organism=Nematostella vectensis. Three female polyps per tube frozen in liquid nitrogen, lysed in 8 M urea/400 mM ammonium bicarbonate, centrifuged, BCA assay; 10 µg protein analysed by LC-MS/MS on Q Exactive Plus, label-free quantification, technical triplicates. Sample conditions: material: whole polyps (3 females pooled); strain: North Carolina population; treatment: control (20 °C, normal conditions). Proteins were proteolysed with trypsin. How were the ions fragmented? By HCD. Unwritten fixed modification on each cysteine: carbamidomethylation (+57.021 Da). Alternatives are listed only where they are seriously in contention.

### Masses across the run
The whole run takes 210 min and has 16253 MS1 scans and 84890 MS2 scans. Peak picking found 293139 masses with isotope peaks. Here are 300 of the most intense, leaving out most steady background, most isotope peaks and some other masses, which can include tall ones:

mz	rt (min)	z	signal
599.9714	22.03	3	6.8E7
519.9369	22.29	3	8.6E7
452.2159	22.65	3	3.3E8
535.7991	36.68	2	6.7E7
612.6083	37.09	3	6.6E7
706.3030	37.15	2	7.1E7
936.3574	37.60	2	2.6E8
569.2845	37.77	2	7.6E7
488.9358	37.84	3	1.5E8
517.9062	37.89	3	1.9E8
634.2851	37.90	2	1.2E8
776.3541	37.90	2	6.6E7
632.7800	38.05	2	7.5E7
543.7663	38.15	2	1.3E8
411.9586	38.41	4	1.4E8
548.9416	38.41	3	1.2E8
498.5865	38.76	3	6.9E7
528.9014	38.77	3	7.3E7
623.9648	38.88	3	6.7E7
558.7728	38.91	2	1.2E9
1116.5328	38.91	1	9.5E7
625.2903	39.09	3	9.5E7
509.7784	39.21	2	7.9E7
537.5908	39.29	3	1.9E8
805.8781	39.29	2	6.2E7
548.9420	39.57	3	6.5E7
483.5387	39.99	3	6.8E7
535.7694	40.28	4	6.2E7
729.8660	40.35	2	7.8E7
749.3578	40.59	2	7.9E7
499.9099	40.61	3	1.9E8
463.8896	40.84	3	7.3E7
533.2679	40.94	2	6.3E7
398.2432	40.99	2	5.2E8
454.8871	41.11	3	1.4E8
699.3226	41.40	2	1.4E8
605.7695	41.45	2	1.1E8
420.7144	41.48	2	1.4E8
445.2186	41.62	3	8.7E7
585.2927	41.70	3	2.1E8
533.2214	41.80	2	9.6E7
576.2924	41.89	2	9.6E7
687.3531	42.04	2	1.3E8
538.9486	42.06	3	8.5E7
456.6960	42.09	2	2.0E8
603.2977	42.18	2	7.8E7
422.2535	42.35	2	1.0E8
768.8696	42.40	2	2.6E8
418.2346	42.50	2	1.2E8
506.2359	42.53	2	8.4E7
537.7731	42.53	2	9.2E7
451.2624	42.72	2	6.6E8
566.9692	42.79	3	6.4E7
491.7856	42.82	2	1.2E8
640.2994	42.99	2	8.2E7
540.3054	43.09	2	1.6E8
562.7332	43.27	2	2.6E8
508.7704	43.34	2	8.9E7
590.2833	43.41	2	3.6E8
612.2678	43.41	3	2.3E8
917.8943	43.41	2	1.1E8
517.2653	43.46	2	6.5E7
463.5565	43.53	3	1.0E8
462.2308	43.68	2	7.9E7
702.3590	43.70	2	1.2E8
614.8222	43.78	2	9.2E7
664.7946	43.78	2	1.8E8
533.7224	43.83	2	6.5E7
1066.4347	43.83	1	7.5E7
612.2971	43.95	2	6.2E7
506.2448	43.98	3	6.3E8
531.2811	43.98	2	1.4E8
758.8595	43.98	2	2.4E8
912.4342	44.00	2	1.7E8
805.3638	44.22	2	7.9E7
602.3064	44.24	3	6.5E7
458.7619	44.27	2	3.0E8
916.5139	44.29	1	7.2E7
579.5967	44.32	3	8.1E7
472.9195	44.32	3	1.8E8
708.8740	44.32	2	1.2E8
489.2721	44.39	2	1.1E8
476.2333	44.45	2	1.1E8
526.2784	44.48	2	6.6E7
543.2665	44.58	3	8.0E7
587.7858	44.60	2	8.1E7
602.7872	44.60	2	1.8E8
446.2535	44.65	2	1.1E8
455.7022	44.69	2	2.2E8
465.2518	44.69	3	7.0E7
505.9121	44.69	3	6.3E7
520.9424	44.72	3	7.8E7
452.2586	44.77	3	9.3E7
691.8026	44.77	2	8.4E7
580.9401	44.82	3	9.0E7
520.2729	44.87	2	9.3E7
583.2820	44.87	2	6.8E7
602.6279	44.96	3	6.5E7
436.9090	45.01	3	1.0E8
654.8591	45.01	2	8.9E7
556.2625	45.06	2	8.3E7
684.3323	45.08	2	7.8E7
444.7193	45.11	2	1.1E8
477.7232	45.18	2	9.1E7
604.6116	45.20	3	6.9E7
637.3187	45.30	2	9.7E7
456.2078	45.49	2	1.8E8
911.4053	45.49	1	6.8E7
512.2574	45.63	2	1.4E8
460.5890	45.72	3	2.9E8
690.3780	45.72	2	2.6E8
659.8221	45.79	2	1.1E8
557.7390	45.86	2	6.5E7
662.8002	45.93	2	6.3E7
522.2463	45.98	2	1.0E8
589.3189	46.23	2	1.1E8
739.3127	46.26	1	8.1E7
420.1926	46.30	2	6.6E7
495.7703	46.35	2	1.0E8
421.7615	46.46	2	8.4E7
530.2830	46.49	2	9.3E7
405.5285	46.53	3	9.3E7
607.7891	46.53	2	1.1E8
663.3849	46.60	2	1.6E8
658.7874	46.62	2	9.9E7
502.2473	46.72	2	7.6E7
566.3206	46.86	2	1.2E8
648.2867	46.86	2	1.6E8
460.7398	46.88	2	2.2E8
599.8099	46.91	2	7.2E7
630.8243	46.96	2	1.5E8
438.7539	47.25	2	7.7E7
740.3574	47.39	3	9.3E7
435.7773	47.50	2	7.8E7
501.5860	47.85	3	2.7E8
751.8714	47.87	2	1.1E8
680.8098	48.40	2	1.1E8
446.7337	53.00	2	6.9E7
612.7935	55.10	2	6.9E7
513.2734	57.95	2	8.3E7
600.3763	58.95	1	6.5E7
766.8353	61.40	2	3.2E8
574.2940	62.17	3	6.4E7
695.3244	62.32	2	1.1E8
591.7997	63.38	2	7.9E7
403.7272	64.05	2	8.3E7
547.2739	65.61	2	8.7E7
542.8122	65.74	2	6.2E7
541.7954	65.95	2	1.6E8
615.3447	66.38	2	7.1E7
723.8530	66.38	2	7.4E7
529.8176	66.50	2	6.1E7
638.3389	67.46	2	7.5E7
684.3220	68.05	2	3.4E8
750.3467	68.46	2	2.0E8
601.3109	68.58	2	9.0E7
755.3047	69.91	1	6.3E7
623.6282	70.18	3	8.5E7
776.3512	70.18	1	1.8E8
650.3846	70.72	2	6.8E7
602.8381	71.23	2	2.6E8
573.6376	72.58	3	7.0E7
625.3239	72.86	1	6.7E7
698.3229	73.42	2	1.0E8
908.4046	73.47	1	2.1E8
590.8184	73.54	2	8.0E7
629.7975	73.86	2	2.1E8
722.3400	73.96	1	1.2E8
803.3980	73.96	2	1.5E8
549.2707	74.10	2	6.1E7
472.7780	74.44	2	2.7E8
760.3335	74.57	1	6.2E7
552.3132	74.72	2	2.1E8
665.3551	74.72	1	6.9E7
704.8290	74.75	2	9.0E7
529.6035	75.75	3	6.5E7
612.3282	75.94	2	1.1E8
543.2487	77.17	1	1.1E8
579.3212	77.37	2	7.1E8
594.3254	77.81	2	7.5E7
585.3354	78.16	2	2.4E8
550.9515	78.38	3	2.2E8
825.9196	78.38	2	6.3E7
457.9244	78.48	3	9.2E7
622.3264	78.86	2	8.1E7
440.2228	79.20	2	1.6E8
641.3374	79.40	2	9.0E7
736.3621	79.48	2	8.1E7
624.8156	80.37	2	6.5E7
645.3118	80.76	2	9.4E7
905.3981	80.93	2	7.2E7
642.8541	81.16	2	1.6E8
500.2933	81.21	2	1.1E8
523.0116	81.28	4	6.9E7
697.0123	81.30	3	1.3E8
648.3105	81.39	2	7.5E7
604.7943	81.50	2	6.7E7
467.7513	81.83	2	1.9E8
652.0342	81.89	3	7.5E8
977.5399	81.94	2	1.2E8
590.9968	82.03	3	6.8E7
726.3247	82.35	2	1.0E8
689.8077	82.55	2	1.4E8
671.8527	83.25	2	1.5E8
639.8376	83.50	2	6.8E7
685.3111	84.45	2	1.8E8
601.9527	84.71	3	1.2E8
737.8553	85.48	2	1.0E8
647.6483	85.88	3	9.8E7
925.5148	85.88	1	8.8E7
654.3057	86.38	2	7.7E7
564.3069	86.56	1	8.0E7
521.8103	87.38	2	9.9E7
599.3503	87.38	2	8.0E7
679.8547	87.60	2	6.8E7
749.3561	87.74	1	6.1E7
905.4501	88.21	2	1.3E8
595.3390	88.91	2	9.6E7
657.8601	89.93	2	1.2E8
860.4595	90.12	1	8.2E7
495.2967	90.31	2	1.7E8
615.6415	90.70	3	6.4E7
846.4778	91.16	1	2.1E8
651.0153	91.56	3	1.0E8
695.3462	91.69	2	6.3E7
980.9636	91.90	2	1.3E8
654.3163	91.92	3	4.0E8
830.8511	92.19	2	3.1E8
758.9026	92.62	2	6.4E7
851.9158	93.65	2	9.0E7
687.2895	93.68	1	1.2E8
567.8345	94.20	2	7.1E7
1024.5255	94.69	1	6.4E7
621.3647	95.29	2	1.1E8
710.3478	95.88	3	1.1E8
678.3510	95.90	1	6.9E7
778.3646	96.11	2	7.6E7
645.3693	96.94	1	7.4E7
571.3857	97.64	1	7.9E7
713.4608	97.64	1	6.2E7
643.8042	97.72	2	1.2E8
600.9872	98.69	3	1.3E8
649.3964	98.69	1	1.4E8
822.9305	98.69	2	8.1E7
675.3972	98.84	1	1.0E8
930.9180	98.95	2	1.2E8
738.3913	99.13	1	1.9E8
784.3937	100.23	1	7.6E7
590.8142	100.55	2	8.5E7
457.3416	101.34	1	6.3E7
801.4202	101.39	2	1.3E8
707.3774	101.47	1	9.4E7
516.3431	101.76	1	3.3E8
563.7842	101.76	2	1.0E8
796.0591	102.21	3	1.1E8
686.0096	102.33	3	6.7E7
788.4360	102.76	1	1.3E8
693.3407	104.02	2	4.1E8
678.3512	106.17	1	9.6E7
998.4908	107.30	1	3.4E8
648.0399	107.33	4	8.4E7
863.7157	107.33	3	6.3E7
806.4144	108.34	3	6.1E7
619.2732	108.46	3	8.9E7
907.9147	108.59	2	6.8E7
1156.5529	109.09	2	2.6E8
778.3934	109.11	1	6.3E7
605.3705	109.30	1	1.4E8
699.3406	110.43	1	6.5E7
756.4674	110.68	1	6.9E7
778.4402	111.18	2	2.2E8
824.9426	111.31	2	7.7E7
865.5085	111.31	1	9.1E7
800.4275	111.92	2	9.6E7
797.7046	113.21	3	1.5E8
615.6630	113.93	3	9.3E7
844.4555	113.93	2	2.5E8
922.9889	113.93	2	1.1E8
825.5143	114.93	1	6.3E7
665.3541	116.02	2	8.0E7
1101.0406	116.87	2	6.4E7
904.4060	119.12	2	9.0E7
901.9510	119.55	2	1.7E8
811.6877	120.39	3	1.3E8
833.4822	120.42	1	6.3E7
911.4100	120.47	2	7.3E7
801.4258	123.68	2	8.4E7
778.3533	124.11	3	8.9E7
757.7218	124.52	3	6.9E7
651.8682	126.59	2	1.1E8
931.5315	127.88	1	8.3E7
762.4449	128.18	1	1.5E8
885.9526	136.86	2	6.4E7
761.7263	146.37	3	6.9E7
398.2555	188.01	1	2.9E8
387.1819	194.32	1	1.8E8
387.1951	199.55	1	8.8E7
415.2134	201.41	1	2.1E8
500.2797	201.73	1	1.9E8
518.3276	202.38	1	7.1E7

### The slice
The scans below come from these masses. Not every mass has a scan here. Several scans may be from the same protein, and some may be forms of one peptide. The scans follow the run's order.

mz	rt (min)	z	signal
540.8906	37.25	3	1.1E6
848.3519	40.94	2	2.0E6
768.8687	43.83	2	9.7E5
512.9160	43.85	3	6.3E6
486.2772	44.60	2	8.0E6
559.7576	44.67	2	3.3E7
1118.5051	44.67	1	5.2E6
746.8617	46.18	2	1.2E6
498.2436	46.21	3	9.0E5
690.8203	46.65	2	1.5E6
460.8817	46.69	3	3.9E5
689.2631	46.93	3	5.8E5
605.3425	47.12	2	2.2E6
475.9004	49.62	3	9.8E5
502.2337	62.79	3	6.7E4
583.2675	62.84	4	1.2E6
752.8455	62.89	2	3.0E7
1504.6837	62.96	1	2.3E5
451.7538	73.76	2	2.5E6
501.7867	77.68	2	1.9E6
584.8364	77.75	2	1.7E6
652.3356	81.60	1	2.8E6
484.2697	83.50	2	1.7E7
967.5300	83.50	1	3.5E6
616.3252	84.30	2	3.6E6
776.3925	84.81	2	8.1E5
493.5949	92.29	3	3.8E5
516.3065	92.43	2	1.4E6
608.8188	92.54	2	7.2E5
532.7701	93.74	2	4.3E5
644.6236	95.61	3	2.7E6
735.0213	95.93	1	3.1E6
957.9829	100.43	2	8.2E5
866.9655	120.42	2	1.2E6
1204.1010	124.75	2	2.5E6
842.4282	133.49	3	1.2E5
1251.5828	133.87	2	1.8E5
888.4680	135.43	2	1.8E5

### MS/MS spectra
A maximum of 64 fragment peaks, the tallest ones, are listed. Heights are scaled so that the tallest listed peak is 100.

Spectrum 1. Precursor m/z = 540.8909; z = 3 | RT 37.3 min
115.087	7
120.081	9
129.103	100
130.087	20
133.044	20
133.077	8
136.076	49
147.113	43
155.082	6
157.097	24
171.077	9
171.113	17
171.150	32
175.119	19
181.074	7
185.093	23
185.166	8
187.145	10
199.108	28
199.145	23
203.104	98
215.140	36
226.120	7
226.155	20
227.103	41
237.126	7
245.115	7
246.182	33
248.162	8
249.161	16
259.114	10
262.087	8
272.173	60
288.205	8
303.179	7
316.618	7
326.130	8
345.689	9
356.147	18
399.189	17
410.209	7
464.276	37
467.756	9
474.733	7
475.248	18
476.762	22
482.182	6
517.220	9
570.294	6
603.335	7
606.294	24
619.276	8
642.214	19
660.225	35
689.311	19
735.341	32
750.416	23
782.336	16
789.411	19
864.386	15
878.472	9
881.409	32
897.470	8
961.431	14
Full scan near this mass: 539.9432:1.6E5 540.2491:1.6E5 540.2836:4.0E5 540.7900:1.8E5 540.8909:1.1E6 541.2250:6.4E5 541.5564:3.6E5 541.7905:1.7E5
Ions assigned:
147.113: y1 +K
246.182: y2 +V
475.248: y4 +ND
606.294: y5 +M
735.341: y6 +E
864.386: y7 +E
961.431: y8 +P
326.130: b3 +MGH
660.225: b6 +SSC
129.103: y1-H2O
130.087: y1-NH3
482.182: b5-H2O
642.214: b6-H2O
356.147: int PEE
133.044: immonium C(cam)
Leading candidate: MGHSSCPEEMNDVK (secure, 99%)
Source protein: palmitoyl-protein hydrolase (NEMVEDRAFT_v1g230518, A7SM87)

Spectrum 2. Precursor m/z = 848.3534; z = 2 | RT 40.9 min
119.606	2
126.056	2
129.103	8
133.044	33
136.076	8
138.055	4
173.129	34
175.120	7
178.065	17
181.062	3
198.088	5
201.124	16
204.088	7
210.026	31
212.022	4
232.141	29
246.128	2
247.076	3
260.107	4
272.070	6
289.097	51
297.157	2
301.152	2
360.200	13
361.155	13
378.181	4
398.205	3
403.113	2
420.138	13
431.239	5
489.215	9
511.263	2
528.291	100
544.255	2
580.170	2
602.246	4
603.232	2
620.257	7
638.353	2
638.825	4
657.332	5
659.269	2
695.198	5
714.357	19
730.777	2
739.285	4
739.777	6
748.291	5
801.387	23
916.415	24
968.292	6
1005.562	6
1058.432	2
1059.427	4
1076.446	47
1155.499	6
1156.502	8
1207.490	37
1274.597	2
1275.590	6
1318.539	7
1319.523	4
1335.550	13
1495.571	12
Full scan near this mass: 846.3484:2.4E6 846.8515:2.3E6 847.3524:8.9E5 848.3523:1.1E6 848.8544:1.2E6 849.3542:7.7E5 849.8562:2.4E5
Ions assigned:
175.120: y1 +R
232.141: y2 +G
360.200: y3 +Q
431.239: y4 +A
528.291: y5 +P
657.332: y6 +E
714.357: y7 +G
801.387: y8 +S
916.415: y9 +D
1076.446: y10 +C
1207.490: y11 +M
1335.550: y12 +Q
1495.571: y13 +C
748.291: y13²⁺
201.124: b2 +TV
361.155: b3 +C
489.215: b4 +Q
620.257: b5 +M
511.263: y5-NH3
1058.432: y10-H2O
1059.427: y10-NH3
659.269: y12-H2O²⁺
739.285: y13-H2O²⁺
739.777: y13-NH3²⁺
602.246: b5-H2O
603.232: b5-NH3
173.129: a2
260.107: int VC
289.097: int CQ
297.157: int PAQ
420.138: int CQM
580.170: int CQMC
133.044: immonium C(cam)
Leading candidate: TVCQMCDSGEPAQGR (secure, 99%)
Source protein: Uncharacterized protein (NEMVEDRAFT_v1g217091, A7ST50)

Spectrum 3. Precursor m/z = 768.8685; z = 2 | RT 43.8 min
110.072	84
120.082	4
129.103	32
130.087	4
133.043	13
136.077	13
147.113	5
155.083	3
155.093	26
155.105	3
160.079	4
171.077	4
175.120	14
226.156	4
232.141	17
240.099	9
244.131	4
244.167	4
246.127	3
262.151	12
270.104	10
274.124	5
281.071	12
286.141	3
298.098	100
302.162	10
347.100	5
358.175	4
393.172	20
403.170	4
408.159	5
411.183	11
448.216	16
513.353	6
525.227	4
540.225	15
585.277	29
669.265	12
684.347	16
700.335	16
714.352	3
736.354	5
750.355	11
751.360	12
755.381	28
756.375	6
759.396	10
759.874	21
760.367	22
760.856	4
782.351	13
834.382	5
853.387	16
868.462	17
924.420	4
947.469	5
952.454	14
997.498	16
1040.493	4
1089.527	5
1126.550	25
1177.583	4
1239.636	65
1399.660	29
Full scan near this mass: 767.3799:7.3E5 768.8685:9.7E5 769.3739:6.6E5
Ions assigned:
175.120: y1 +R
232.141: y2 +G
448.216: y4 +SE
585.277: y5 +H
684.347: y6 +V
755.381: y7 +A
868.462: y8 +L
997.498: y9 +E
1126.550: y10 +E
1239.636: y11 +L
1399.660: y12 +C
700.335: y12²⁺
298.098: b2 +HC
411.183: b3 +L
540.225: b4 +E
669.265: b5 +E
782.351: b6 +L
853.387: b7 +A
952.454: b8 +V
1089.527: b9 +H
393.172: b3-H2O
270.104: a2
246.127: int CL-CO
274.124: int CL
110.072: immonium H
133.043: immonium C(cam)
Leading candidate: HCLEELAVHSEGR (secure, 99%)
Source protein: Uncharacterized protein (NEMVEDRAFT_v1g217091, A7ST50)

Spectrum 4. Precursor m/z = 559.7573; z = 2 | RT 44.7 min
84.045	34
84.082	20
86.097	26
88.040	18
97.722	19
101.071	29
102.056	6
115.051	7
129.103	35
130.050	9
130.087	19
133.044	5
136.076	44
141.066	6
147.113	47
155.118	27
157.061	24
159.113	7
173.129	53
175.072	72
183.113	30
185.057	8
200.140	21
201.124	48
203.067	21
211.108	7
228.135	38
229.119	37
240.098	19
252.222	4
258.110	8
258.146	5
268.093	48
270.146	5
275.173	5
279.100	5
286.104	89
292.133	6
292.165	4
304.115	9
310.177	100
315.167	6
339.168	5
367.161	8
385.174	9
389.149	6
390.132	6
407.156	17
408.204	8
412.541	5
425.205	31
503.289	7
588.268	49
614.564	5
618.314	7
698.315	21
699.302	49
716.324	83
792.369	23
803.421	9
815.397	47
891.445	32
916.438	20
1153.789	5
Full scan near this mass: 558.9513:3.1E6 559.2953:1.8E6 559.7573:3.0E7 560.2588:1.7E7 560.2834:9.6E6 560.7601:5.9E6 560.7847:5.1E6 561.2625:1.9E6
Ions assigned:
147.113: y1 +K
310.177: y2 +Y
425.205: y3 +D
588.268: y4 +Y
716.324: y5 +Q
815.397: y6 +V
408.204: y6²⁺
916.438: y7 +T
203.067: b2 +DS
304.115: b3 +T
129.103: y1-H2O
130.087: y1-NH3
292.165: y2-H2O
698.315: y5-H2O
699.302: y5-NH3
185.057: b2-H2O
286.104: b3-H2O
385.174: b4-H2O
88.040: a1
175.072: a2
173.129: int TV-CO
183.113: int TV-H2O
200.140: int VQ-CO
201.124: int TV
228.135: int VQ
279.100: int YD
292.133: int QY
407.156: int QYD
84.045: immonium Q-NH3
84.082: immonium K-NH3
101.071: immonium Q
136.076: immonium Y
Leading candidate: DSTVQYDYK (secure, 99%)
Source protein: ZP domain-containing protein (NEMVEDRAFT_v1g204835, A7S0C8)

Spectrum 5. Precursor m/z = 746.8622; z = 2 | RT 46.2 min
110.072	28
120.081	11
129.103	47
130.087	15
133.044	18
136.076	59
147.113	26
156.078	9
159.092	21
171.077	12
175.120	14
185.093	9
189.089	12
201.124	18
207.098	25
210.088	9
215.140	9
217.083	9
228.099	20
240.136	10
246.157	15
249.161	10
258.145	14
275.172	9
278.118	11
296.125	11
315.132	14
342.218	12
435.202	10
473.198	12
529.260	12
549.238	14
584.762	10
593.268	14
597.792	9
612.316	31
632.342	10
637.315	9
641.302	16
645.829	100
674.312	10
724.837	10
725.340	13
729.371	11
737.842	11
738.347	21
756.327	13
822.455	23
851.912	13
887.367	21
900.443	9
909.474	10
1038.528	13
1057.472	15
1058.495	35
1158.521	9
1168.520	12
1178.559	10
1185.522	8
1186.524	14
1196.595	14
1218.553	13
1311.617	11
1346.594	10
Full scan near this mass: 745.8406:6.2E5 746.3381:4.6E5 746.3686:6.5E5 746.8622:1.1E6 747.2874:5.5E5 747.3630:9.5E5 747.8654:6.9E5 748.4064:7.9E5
Ions assigned:
147.113: y1 +K
275.172: y2 +Q
435.202: y3 +C
593.268: y5 +SA
645.829: y11²⁺
900.443: b8
1058.495: b10 +SA
1218.553: b11 +C
1346.594: b12 +Q
129.103: y1-H2O
130.087: y1-NH3
258.145: y2-NH3
637.315: y11-NH3²⁺
737.842: precursor-H2O²⁺
738.347: precursor-NH3²⁺
133.044: immonium C(cam)
Leading candidate: SDLRGEIESACQK (probable, 90%)
Source protein: Uncharacterized protein (NEMVEDRAFT_v1g217091, A7ST50)

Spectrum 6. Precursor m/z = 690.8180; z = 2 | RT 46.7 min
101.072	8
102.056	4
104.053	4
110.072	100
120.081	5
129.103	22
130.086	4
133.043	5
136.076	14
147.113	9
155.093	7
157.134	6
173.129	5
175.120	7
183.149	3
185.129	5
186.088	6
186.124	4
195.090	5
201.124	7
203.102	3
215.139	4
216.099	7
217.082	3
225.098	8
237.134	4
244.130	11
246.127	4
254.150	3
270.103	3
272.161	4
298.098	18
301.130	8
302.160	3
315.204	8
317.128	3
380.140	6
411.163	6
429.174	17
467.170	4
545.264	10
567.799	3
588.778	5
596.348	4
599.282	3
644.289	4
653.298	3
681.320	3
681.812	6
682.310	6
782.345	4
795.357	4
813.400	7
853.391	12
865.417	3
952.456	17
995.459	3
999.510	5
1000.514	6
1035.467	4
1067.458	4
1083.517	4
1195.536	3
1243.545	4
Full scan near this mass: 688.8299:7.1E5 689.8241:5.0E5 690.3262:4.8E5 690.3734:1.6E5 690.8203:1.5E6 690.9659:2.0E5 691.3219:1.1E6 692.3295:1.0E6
Against scan 3, this peptide measures about 156.10 Da lighter. Shared peaks include that scan's b2, b6, b7 and b8. Shifted by that mass: that scan's y5 to 429.174 (y4 here), y7 to 599.282 (y6 here), y11 to 1083.517 (y10 here), y12 to 1243.545 (y11 here).
Ions assigned:
429.174: y4
599.282: y6 +AV
1083.517: y10
1243.545: y11 +C
298.098: b2 +HC
782.345: b6
853.391: b7 +A
952.456: b8 +V
545.264: b9²⁺ +H
588.778: b10²⁺ +S
653.298: b11²⁺ +E
411.163: y4-H2O
644.289: b11-H2O²⁺
270.103: a2
681.812: precursor-H2O²⁺
682.310: precursor-NH3²⁺
157.134: int LA-CO
185.129: int LA
217.082: int SE
225.098: int HS
237.134: int VH
102.056: immonium E
110.072: immonium H
133.043: immonium C(cam)
Leading candidate: HCLEELAVHSEG (secure, 99%)
Source protein: Uncharacterized protein (NEMVEDRAFT_v1g217091, A7ST50)

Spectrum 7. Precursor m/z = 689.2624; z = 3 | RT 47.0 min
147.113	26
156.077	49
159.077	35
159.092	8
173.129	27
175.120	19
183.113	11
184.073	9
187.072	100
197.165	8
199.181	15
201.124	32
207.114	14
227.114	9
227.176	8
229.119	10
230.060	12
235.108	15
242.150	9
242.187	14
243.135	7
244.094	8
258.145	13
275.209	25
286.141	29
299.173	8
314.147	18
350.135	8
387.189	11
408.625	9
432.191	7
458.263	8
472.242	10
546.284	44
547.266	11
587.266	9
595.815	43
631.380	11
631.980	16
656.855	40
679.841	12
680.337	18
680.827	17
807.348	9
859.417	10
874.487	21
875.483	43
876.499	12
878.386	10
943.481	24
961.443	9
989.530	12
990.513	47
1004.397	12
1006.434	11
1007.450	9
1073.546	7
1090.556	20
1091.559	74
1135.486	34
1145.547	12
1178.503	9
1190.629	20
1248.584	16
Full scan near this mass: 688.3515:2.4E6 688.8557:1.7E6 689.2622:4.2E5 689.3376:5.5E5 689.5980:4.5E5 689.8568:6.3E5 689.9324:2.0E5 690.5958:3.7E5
Ions assigned:
156.077: y1 +H
227.114: y2 +A
314.147: y3 +S
587.266: y5 +CI
1004.397: y8 +CEQ
408.625: b6²⁺
Leading candidate: CNECDHFVCEQCISAH (favoured, 75%)
Source protein: Uncharacterized protein (NEMVEDRAFT_v1g217091, A7ST50), if the peptide is right

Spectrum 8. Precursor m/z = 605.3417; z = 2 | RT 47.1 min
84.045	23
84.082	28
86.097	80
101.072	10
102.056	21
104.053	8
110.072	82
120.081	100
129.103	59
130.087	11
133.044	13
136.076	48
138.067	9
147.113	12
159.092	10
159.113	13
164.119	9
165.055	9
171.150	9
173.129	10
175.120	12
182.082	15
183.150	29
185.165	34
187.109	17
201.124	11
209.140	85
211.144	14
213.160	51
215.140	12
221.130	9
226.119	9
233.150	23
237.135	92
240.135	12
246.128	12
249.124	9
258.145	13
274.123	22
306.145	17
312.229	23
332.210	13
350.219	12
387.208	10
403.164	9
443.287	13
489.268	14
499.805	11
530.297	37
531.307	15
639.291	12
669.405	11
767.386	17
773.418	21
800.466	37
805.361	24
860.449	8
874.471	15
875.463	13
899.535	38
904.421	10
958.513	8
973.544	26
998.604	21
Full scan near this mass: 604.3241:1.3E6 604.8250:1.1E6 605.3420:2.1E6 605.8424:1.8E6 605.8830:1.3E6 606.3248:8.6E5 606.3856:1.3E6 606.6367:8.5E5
Ions assigned:
233.150: y2 +TL
443.287: y4 +PI
860.449: y7 +CEK
973.544: y8 +I
237.135: b2 +HV
350.219: b3 +I
639.291: b5 +CE
767.386: b6 +K
489.268: b8²⁺ +PI
215.140: y2-H2O
332.210: b3-H2O
209.140: a2
403.164: int ICE
84.045: immonium E-H2O
84.082: immonium K-NH3
86.097: immonium L/I
102.056: immonium E
110.072: immonium H
133.044: immonium C(cam)
Leading candidate: HVICEKPITL (secure, 98%)
Source protein: Trans-1,2-dihydrobenzene-1,2-diol dehydrogenase (NEMVEDRAFT_v1g172894, A7SPL2)

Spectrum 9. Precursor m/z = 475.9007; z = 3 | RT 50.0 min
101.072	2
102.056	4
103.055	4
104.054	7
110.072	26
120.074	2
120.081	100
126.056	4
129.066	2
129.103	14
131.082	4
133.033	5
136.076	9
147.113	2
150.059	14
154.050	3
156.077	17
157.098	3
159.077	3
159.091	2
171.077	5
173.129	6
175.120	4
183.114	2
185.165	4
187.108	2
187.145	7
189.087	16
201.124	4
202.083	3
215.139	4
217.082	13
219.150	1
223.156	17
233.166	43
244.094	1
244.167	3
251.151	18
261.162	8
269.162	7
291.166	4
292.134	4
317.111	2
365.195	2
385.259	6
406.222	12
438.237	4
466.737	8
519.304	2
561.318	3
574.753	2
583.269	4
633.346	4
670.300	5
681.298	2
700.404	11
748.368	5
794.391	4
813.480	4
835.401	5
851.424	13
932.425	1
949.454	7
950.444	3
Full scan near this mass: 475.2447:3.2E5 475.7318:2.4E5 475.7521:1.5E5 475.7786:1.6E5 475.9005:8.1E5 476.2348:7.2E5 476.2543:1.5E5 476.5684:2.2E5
Ions assigned:
156.077: y1 +H
269.162: y2 +I
406.222: y3 +H
519.304: y4 +I
633.346: y5 +N
748.368: y6 +D
835.401: y7 +S
949.454: y8 +N
583.269: y10²⁺ +SE
261.162: b2 +FL
251.151: y2-H2O
932.425: y8-NH3
574.753: y10-NH3²⁺
233.166: a2
173.129: int LS-CO
183.114: int LS-H2O
189.087: int SE-CO
201.124: int LS
202.083: int NS
217.082: int SE
244.094: int EN
317.111: int NSD
365.195: int NIH
102.056: immonium E
110.072: immonium H
120.081: immonium F
Leading candidate: FLSENSDNIHIH (secure, 99%)
Source protein: ZP domain-containing protein (NEMVEDRAFT_v1g204835, A7S0C8)

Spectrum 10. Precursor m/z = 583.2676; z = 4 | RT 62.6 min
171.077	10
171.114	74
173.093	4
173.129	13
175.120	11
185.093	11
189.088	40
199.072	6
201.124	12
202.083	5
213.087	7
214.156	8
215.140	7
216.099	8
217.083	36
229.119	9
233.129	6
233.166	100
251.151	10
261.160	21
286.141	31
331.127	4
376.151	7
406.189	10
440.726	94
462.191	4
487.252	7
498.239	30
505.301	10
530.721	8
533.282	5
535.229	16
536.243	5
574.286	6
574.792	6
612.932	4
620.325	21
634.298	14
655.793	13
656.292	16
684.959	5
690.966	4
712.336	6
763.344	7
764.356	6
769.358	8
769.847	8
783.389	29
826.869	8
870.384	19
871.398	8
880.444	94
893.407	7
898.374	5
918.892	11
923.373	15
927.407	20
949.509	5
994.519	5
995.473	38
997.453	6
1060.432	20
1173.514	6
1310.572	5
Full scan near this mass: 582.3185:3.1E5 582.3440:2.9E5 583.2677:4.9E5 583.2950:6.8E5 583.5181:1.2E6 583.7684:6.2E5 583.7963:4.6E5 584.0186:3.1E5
Against scan 9, the neutral mass is about 904.36 Da heavier. Shared peaks include that scan's b2. Moved by the same mass: scan 9's y1 to 1060.432 (y8 here), y2 to 1173.514 (y9 here), y3 to 1310.572 (y10 here).
Ions assigned:
175.120: y1 +R
406.189: y3 +AC
535.229: y4 +E
634.298: y5 +V
763.344: y6 +E
923.373: y7 +C
462.191: y7²⁺
1060.432: y8 +H
530.721: y8²⁺
1173.514: y9 +I
1310.572: y10 +H
655.793: y10²⁺
712.336: y11²⁺ +I
769.358: y12²⁺ +N
826.869: y13²⁺ +D
870.384: y14²⁺ +S
927.407: y15²⁺ +N
261.160: b2 +FL
918.892: y15-NH3²⁺
233.166: a2
331.127: int SEN
656.292: y10²⁺ M+1
Leading candidate: FLSENSDNIHIHCEVEACR (secure, 99%)
Source protein: ZP domain-containing protein (NEMVEDRAFT_v1g204835, A7S0C8)

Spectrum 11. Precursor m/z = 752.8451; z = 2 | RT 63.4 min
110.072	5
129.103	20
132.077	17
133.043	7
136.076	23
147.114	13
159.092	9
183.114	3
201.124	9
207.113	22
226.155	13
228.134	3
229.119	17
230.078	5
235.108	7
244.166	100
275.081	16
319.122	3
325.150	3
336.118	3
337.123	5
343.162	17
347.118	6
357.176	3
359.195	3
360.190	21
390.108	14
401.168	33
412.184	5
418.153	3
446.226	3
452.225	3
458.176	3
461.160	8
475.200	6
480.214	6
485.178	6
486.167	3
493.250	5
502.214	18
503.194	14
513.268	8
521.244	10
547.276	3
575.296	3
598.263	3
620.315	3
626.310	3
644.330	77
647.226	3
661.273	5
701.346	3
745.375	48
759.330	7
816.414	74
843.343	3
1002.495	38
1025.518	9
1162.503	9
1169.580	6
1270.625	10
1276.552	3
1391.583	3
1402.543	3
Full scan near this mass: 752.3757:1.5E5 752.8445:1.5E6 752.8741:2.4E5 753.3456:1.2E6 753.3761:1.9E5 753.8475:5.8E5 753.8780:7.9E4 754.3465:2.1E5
Ions assigned:
147.114: y1 +K
244.166: y2 +P
359.195: y3 +D
446.226: y4 +S
547.276: y5 +T
644.330: y6 +P
745.375: y7 +T
816.414: y8 +A
1002.495: y9 +W
1276.552: y11 +NC
1391.583: y12 +D
229.119: b2 +ID
343.162: b3 +N
503.194: b4 +C
129.103: y1-H2O
226.155: y2-H2O
626.310: y6-H2O
325.150: b3-H2O
485.178: b4-H2O
486.167: b4-NH3
843.343: b7-H2O
201.124: a2
475.200: a4
230.078: int DN
275.081: int NC
319.122: int CW-CO
347.118: int CW
390.108: int DNC
401.168: int PTSD
418.153: int CWA
461.160: int NCW
133.043: immonium C(cam)
159.092: immonium W
Leading candidate: IDNCWATPTSDPK (secure, 99%)
Source protein: ZP domain-containing protein (NEMVEDRAFT_v1g204835, A7S0C8)

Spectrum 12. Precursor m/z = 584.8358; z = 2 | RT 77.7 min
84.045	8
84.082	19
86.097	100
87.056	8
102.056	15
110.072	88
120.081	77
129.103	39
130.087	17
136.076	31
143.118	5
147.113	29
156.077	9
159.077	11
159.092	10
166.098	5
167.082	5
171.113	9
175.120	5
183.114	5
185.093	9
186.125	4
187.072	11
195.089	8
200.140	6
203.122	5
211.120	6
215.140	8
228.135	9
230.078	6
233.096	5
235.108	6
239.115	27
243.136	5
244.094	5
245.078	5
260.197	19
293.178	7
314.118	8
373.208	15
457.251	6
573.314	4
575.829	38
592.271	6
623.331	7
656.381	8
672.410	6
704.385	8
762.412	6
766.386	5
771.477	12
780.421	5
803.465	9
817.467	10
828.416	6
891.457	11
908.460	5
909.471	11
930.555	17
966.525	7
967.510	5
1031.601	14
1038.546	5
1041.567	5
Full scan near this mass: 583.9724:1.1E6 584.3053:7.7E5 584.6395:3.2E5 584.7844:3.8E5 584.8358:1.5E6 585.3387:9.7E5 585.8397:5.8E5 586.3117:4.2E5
Ions assigned:
147.113: y1 +K
260.197: y2 +I
704.385: y6
817.467: y7 +L
930.555: y8 +L
1031.601: y9 +T
239.115: b2 +HT
780.421: b7
909.471: b8 +E
129.103: y1-H2O
130.087: y1-NH3
762.412: b7-H2O
891.457: b8-H2O
211.120: a2
575.829: precursor-H2O²⁺
215.140: int TL
243.136: int EI
245.078: int DE
84.045: immonium E-H2O
84.082: immonium K-NH3
86.097: immonium L/I
102.056: immonium E
110.072: immonium H
Leading candidate: HTLLSLDEIK (uncertain, 50%); alternatively HTILSLDEIK (uncertain, 50%)
I/L variants: identical fragment masses.
Source protein: Uncharacterized protein (NEMVEDRAFT_v1g217091, A7ST50)

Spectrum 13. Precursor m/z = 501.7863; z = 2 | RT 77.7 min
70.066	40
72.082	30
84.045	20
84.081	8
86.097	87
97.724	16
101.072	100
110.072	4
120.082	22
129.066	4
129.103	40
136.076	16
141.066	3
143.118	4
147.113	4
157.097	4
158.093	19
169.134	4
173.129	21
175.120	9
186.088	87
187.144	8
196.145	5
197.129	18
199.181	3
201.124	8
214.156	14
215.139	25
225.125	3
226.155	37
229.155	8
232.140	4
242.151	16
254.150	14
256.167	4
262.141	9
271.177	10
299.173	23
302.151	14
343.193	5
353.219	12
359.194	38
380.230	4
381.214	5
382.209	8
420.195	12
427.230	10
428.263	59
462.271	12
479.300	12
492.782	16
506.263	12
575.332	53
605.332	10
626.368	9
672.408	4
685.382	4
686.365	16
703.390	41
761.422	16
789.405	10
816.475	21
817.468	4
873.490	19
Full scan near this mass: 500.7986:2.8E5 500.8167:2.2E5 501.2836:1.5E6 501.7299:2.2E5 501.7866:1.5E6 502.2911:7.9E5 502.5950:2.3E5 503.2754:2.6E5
Ions assigned:
262.141: y2 +KD
359.194: y3 +P
506.263: y4 +F
605.332: y5 +V
761.422: y7 +GV
381.214: y7²⁺
242.151: b2 +QI
299.173: b3 +G
225.125: b2-NH3
380.230: b4-H2O
479.300: b5-H2O
626.368: b6-H2O
101.072: a1
214.156: a2
271.177: a3
492.782: precursor-H2O²⁺
129.103: int GV-CO
157.097: int GV
226.155: int PK
256.167: int GVV
70.066: immonium P
72.082: immonium V
84.045: immonium Q-NH3
84.081: immonium K-NH3
86.097: immonium L/I
120.082: immonium F
Leading candidate: QIGVVFPKD (secure, 99%)
Source protein: Trans-1,2-dihydrobenzene-1,2-diol dehydrogenase (NEMVEDRAFT_v1g172894, A7SPL2)

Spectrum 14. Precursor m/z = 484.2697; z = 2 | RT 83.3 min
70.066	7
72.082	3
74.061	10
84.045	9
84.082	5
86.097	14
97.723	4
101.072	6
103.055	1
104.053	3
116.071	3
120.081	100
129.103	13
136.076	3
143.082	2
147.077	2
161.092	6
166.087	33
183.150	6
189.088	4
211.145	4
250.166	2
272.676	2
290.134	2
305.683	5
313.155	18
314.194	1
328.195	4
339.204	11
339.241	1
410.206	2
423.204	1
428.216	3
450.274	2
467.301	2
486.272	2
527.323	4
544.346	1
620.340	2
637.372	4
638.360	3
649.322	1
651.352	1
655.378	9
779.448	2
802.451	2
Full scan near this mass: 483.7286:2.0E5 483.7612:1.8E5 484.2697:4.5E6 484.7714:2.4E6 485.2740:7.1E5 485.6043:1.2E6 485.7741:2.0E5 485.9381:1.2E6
Ions assigned:
166.087: y1 +F
313.155: y2 +F
651.352: y5 +PIQ
779.448: y6 +K
189.088: b2 +TS
527.323: b5 +KPI
655.378: b6 +Q
328.195: b6²⁺
802.451: b7 +F
423.204: y3-H2O
637.372: b6-H2O
638.360: b6-NH3
74.061: a1
161.092: a2
183.150: int PI-CO
211.145: int PI
339.204: int PIQ
339.241: int KPI
467.301: int KPIQ
486.272: int PIQF
70.066: immonium P
84.045: immonium Q-NH3
84.082: immonium K-NH3
86.097: immonium L/I
101.072: immonium Q
120.081: immonium F
Leading candidate: TSKPIQFF (probable, 95%)
Source protein: ZP domain-containing protein (NEMVEDRAFT_v1g204835, A7S0C8)

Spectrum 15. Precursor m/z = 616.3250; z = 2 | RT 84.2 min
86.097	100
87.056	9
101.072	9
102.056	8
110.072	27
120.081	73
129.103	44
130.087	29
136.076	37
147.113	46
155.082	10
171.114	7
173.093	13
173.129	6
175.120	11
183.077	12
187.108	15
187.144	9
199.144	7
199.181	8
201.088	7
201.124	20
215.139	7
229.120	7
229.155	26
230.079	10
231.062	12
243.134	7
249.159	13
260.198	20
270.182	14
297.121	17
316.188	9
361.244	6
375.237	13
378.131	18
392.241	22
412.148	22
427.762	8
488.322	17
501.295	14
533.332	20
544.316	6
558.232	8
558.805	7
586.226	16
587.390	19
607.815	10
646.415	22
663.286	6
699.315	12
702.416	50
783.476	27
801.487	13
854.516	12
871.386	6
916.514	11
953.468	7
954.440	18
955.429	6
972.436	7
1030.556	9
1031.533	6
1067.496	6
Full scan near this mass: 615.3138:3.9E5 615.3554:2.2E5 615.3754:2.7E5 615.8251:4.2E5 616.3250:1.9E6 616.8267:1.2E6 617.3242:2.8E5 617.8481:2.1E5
Ions assigned:
175.120: y1 +R
375.237: y3 +SI
488.322: y4 +L
587.390: y5 +V
702.416: y6 +D
801.487: y7 +V
916.514: y8 +D
1030.556: y9 +N
201.088: b2 +EA
783.476: y7-H2O
392.241: y7-H2O²⁺
183.077: b2-H2O
297.121: b3-H2O
412.148: b4-H2O
102.056: a1
173.093: a2
86.097: immonium L/I
87.056: immonium N
Leading candidate: EANDVDVLSIR selected as M+1 (secure, 99%)
Source protein: Uncharacterized protein (NEMVEDRAFT_v1g217091, A7ST50)

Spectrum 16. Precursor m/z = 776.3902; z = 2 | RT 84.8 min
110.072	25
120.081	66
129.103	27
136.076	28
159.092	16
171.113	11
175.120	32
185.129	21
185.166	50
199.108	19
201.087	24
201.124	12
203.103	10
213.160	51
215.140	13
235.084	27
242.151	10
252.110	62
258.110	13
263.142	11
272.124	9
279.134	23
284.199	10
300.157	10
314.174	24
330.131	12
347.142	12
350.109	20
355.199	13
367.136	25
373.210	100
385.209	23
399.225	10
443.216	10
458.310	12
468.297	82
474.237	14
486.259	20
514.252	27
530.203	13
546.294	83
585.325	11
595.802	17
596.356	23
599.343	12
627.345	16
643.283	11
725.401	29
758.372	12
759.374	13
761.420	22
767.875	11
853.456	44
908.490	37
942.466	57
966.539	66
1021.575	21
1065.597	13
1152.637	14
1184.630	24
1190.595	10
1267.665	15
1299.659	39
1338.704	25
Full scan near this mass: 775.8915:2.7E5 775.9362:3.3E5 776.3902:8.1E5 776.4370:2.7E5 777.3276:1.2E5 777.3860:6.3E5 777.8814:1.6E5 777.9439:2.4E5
Ions assigned:
175.120: y1 +R
458.310: y4 +VIA
761.420: y7 +TSD
908.490: y8 +F
1021.575: y9 +L
1184.630: y10 +Y
1299.659: y11 +D
252.110: b2 +NH
367.136: b3 +D
530.203: b4 +Y
643.283: b5 +L
235.084: b2-NH3
350.109: b3-NH3
284.199: int VIA
399.225: int DVIA
110.072: immonium H
120.081: immonium F
136.076: immonium Y
Leading candidate: NHDYLFTSDVIAR selected as M+1 (secure, 99%)
Source protein: a variant or close relative of Uncharacterized protein (NEMVEDRAFT_v1g217091, A7ST50)

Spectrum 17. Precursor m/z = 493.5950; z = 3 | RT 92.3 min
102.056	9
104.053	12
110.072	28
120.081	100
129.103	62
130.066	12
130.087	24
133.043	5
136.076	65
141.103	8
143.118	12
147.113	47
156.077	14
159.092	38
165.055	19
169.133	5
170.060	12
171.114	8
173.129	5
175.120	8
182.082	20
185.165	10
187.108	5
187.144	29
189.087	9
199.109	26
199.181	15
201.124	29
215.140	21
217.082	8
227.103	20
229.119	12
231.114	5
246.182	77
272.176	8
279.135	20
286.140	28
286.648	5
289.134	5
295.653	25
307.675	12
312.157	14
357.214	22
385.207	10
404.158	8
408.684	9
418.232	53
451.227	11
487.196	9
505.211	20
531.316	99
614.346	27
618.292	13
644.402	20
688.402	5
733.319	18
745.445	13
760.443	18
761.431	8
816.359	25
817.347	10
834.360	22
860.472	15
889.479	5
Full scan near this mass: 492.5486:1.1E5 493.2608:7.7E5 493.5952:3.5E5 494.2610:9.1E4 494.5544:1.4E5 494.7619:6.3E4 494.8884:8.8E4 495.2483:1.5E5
Ions assigned:
147.113: y1 +K
246.182: y2 +V
418.232: y4 +GD
531.316: y5 +L
644.402: y6 +I
745.445: y7 +T
860.472: y8 +D
289.134: b2 +CK
404.158: b3 +D
505.211: b4 +T
618.292: b5 +I
733.319: b6 +D
834.360: b7 +T
129.103: y1-H2O
130.087: y1-NH3
487.196: b4-H2O
816.359: b7-H2O
817.347: b7-NH3
408.684: b7-H2O²⁺
133.043: a1
286.140: int LGD
385.207: int LGDV
Leading candidate: CKDTIDTILGDVK selected as M+1 (secure, 99%)
Source protein: Trans-1,2-dihydrobenzene-1,2-diol dehydrogenase (NEMVEDRAFT_v1g172894, A7SPL2)

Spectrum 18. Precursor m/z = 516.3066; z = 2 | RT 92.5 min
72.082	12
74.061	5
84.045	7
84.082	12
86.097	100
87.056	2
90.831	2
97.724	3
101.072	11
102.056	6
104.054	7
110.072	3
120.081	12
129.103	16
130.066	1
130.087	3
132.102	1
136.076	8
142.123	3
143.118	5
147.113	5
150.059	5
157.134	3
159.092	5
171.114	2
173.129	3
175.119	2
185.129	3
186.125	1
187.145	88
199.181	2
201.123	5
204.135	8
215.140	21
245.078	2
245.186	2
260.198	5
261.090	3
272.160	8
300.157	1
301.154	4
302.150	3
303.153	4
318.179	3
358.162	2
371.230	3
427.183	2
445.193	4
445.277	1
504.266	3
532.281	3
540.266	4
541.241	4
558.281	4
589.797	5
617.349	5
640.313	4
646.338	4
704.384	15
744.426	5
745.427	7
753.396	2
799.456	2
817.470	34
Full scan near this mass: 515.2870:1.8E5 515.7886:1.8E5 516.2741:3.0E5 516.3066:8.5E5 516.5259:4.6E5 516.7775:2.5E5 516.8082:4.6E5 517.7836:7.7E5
Ions assigned:
147.113: y1 +K
260.198: y2 +I
504.266: y4 +DE
617.349: y5 +L
704.384: y6 +S
817.470: y7 +L
215.140: b2 +TL
129.103: y1-H2O
130.087: y1-NH3
371.230: y3-H2O
799.456: y7-H2O
74.061: a1
187.145: a2
173.129: int LS-CO
201.123: int LS
245.078: int DE
358.162: int LDE
445.193: int SLDE
84.045: immonium E-H2O
84.082: immonium K-NH3
86.097: immonium L/I
102.056: immonium E
Leading candidate: TLLSLDEIK (uncertain, 50%); alternatively TILSLDEIK (uncertain, 50%)
I/L variants: identical fragment masses.
Source protein: Uncharacterized protein (NEMVEDRAFT_v1g217091, A7ST50)

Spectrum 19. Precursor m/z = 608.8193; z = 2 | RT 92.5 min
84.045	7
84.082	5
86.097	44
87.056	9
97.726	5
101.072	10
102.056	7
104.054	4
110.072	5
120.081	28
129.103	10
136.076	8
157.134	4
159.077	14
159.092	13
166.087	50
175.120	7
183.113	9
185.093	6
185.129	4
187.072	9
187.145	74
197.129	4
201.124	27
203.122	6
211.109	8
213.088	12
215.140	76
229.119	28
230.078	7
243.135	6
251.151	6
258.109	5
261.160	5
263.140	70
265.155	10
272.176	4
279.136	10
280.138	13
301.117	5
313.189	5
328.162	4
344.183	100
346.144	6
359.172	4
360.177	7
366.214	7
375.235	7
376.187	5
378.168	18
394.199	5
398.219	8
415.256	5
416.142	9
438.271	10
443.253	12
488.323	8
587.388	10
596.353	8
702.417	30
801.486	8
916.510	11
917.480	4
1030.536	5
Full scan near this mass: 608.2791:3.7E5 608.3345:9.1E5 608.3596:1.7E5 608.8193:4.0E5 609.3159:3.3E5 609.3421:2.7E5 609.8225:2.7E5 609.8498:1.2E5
Ions assigned:
175.120: y1 +R
375.235: y3 +SI
488.323: y4 +L
587.388: y5 +V
702.417: y6 +D
801.486: y7 +V
916.510: y8 +D
187.072: b2 +DA
301.117: b3 +N
416.142: b4 +D
159.077: a2
86.097: immonium L/I
87.056: immonium N
Leading candidate: DANDVDVLSIR (secure, 99%)
Source protein: a variant or close relative of Uncharacterized protein (NEMVEDRAFT_v1g217091, A7ST50)

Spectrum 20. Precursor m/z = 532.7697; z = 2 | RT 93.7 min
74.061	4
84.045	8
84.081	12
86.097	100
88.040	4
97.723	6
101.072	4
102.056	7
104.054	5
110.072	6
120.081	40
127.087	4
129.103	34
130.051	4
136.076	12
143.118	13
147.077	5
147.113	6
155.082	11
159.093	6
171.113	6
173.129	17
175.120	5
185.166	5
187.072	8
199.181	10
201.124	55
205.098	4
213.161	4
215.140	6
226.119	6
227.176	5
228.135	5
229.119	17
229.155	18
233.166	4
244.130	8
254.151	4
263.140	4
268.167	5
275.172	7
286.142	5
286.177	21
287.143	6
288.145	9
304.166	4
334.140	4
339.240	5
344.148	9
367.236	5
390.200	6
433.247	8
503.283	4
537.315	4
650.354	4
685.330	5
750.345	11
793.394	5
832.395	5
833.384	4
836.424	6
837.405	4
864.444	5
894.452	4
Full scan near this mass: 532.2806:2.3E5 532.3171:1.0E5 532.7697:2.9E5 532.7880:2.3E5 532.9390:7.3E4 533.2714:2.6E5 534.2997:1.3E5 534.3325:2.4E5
Ions assigned:
147.077: y1 +Q
275.172: y2 +K
390.200: y3 +D
503.283: y4 +I
650.354: y5 +F
836.424: y7 +DA
229.119: b2 +DL
344.148: b3 +D
130.051: y1-NH3
88.040: a1
201.124: a2
187.072: int DA
244.130: int DK
334.140: int DAF
84.045: immonium Q-NH3
84.081: immonium K-NH3
86.097: immonium L/I
101.072: immonium Q
120.081: immonium F
Leading candidate: DLDAFIDKQ (probable, 95%)
Source protein: a variant or close relative of Uncharacterized protein (NEMVEDRAFT_v1g217091, A7ST50)

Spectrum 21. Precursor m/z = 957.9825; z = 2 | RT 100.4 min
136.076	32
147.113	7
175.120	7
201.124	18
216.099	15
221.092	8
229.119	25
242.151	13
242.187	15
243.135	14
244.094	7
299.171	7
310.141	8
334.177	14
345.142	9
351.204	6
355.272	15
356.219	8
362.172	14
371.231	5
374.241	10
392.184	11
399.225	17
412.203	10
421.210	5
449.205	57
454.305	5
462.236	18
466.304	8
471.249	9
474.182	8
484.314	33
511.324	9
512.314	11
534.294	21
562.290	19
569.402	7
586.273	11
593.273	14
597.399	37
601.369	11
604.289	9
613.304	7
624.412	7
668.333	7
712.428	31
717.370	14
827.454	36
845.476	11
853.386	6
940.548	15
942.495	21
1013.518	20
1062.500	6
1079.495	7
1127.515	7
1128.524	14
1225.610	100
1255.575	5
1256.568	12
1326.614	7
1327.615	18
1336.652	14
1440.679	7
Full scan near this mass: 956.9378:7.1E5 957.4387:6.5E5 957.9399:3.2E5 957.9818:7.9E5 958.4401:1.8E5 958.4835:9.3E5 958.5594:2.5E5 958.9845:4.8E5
Ions assigned:
147.113: y1 +K
374.241: y3 +NI
601.369: y5 +QV
942.495: y8 +PED
1225.610: y11 +PDA
613.304: y11²⁺
229.119: b2 +DI
392.184: b3 +Y
449.205: b4 +G
562.290: b5 +L
242.187: y2-H2O
1336.652: y12-NH3
668.333: y12-H2O²⁺
201.124: a2
421.210: a4
534.294: a5
299.171: int GLQ
334.177: int IYG
462.236: int YGLQ
136.076: immonium Y
Leading candidate: DIYGLQPDAPEDQVNIK (secure, 99%)
Source protein: palmitoyl-protein hydrolase (NEMVEDRAFT_v1g230518, A7SM87)

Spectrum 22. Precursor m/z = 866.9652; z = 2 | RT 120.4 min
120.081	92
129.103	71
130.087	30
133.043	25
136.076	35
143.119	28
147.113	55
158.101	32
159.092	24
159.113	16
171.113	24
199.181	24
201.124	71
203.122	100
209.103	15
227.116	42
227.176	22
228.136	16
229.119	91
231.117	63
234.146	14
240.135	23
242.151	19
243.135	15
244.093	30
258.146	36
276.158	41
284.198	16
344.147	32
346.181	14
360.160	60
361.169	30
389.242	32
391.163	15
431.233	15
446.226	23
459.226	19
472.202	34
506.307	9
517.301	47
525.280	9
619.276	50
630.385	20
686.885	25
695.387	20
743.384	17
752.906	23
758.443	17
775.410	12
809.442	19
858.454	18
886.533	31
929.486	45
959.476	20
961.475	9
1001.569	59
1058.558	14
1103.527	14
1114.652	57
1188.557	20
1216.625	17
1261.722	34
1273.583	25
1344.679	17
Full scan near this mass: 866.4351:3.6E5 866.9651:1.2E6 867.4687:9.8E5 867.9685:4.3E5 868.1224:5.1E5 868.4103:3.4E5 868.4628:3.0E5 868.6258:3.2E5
Ions assigned:
147.113: y1 +K
276.158: y2 +E
389.242: y3 +L
517.301: y5 +GA
630.385: y6 +I
758.443: y7 +Q
886.533: y8 +K
1001.569: y9 +D
1114.652: y10 +I
1261.722: y11 +F
695.387: y12²⁺ +Q
752.906: y13²⁺ +D
809.442: y14²⁺ +L
229.119: b2 +DL
344.147: b3 +D
472.202: b4 +Q
619.276: b5 +F
1103.527: b9
1216.625: b10 +I
1344.679: b12 +GA
129.103: y1-H2O
130.087: y1-NH3
258.146: y2-H2O
686.885: y12-NH3²⁺
201.124: a2
858.454: precursor-NH3²⁺
143.119: int IG-CO
171.113: int IG
242.151: int QI
243.135: int LE
244.093: int DQ
391.163: int DQF
120.081: immonium F
Leading candidate: DLDQFIDKQIGALEK (secure, 99%)
Source protein: Uncharacterized protein (NEMVEDRAFT_v1g217091, A7ST50)

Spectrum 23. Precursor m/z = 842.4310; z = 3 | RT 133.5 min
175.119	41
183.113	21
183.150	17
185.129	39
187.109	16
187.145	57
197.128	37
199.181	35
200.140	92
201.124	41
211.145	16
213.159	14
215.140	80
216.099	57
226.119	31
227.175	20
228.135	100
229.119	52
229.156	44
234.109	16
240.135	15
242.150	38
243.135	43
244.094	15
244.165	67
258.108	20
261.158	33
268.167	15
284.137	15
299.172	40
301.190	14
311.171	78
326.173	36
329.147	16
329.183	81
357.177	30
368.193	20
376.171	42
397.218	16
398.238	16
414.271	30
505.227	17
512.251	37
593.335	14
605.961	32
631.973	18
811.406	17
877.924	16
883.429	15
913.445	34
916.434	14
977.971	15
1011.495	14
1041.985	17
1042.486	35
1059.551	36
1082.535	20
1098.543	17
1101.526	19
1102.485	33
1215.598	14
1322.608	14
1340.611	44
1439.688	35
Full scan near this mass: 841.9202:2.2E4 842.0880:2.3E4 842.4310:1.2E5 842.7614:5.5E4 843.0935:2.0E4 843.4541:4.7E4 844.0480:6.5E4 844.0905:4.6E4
Ions assigned: -
Leading candidate: no reliable match

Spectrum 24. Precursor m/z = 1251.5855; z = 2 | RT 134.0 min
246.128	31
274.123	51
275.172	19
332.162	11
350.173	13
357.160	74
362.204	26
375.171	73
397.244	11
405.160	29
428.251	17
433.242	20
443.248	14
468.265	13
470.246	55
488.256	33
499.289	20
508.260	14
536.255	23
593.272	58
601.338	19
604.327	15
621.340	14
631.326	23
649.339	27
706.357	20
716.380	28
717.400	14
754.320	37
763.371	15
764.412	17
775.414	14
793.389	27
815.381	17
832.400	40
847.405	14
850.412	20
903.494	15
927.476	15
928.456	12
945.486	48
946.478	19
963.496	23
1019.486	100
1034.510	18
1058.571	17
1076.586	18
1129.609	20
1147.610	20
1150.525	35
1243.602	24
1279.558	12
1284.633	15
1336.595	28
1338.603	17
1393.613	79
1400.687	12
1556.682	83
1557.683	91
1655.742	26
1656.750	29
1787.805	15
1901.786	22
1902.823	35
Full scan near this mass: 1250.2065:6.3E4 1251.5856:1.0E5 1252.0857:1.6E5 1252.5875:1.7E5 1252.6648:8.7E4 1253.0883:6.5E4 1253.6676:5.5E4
Ions assigned:
275.172: y3 +GAK
362.204: y4 +S
433.242: y5 +A
593.272: y6 +C
706.357: y7 +I
793.389: y8 +S
1019.486: y10 +PE
1150.525: y11 +M
1279.558: y12 +E
1336.595: y13 +G
1393.613: y14 +G
1556.682: y15 +Y
1655.742: y16 +V
274.123: b2 +CL
375.171: b3 +T
488.256: b4 +L
601.338: b5 +I
847.405: b7 +DM
946.478: b8 +V
357.160: b3-H2O
470.246: b4-H2O
928.456: b8-H2O
246.128: a2
443.248: int TLID
1557.683: y15 M+1
1656.750: y16 M+1
Leading candidate: CLTLIDMVYGGEMPESICASGAK (secure, 99%)
Source protein: Trans-1,2-dihydrobenzene-1,2-diol dehydrogenase (NEMVEDRAFT_v1g172894, A7SPL2)

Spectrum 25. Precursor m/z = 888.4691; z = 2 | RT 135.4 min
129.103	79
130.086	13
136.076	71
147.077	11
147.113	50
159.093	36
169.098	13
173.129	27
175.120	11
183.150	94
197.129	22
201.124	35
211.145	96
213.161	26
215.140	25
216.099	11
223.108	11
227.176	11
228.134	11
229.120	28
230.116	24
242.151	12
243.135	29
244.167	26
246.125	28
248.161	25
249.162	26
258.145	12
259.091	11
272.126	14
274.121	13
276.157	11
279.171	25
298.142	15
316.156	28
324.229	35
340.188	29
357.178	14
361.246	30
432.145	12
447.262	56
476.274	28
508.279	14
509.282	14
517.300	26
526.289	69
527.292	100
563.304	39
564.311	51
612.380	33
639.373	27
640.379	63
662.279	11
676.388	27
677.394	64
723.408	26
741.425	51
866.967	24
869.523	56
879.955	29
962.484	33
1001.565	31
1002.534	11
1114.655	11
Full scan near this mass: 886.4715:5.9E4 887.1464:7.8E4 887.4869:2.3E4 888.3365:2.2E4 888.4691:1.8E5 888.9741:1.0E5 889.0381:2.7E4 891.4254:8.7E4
Ions assigned: -
Leading candidate: no peptide assigned

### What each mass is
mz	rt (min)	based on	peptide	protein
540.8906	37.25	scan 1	MGHSSCPEEMNDVK	palmitoyl-protein hydrolase (A7SM87)
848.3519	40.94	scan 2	TVCQMCDSGEPAQGR	Uncharacterized protein (A7ST50)
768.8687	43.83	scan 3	HCLEELAVHSEGR	Uncharacterized protein (A7ST50)
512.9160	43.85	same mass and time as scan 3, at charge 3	HCLEELAVHSEGR	Uncharacterized protein (A7ST50)
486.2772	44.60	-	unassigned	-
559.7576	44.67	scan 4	DSTVQYDYK	ZP domain-containing protein (A7S0C8)
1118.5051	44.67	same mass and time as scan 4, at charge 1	DSTVQYDYK	ZP domain-containing protein (A7S0C8)
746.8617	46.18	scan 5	SDLRGEIESACQK	Uncharacterized protein (A7ST50)
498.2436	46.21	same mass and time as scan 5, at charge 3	SDLRGEIESACQK	Uncharacterized protein (A7ST50)
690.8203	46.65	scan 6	HCLEELAVHSEG	Uncharacterized protein (A7ST50)
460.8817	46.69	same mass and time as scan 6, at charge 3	HCLEELAVHSEG	Uncharacterized protein (A7ST50)
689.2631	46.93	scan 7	CNECDHFVCEQCISAH (uncertain)	Uncharacterized protein (A7ST50), if the peptide is right
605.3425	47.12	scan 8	HVICEKPITL	Trans-1,2-dihydrobenzene-1,2-diol dehydrogenase (A7SPL2)
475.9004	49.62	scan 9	FLSENSDNIHIH	ZP domain-containing protein (A7S0C8)
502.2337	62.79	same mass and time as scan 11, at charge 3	IDNCWATPTSDPK	ZP domain-containing protein (A7S0C8)
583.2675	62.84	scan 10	FLSENSDNIHIHCEVEACR	ZP domain-containing protein (A7S0C8)
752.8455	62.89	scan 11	IDNCWATPTSDPK	ZP domain-containing protein (A7S0C8)
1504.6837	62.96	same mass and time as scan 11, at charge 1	IDNCWATPTSDPK	ZP domain-containing protein (A7S0C8)
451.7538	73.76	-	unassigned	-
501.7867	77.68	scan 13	QIGVVFPKD	Trans-1,2-dihydrobenzene-1,2-diol dehydrogenase (A7SPL2)
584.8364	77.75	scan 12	HTLLSLDEIK (I or L uncertain)	Uncharacterized protein (A7ST50)
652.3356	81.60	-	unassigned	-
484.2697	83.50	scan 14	TSKPIQFF	ZP domain-containing protein (A7S0C8)
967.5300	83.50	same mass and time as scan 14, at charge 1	TSKPIQFF	ZP domain-containing protein (A7S0C8)
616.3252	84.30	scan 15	EANDVDVLSIR selected as M+1	Uncharacterized protein (A7ST50)
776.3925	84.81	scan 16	NHDYLFTSDVIAR selected as M+1	a variant or close relative of Uncharacterized protein (A7ST50)
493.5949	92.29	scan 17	CKDTIDTILGDVK selected as M+1	Trans-1,2-dihydrobenzene-1,2-diol dehydrogenase (A7SPL2)
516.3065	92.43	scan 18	TLLSLDEIK (I or L uncertain)	Uncharacterized protein (A7ST50)
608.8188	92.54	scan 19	DANDVDVLSIR	a variant or close relative of Uncharacterized protein (A7ST50)
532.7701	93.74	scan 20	DLDAFIDKQ	a variant or close relative of Uncharacterized protein (A7ST50)
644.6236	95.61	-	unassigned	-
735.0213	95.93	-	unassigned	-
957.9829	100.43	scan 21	DIYGLQPDAPEDQVNIK	palmitoyl-protein hydrolase (A7SM87)
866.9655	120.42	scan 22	DLDQFIDKQIGALEK	Uncharacterized protein (A7ST50)
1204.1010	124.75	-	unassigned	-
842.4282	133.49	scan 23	unassigned	-
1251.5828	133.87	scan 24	CLTLIDMVYGGEMPESICASGAK	Trans-1,2-dihydrobenzene-1,2-diol dehydrogenase (A7SPL2)
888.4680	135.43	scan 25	unassigned	-

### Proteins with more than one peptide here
- Scans 1 and 21: 2 peptides of palmitoyl-protein hydrolase (NEMVEDRAFT_v1g230518, A7SM87). These scans cover residues 63-79 and 195-208 of its 218 residues.
- Scans 2, 3, 5, 6, 12, 15, 16, 18, 19, 20 and 22: 11 peptides of Uncharacterized protein (NEMVEDRAFT_v1g217091, A7ST50) or of its close relatives. Scan 7 may belong here too.
- Scans 4, 9, 10, 11 and 14: 5 peptides of ZP domain-containing protein (NEMVEDRAFT_v1g204835, A7S0C8). These scans cover residues 238-250, 265-281 and 288-306 of its 411 residues.
- Scans 8, 13, 17 and 24: 4 peptides of Trans-1,2-dihydrobenzene-1,2-diol dehydrogenase (NEMVEDRAFT_v1g172894, A7SPL2). These scans cover residues 94-103, 143-155, 188-210 and 332-340 of its 340 residues.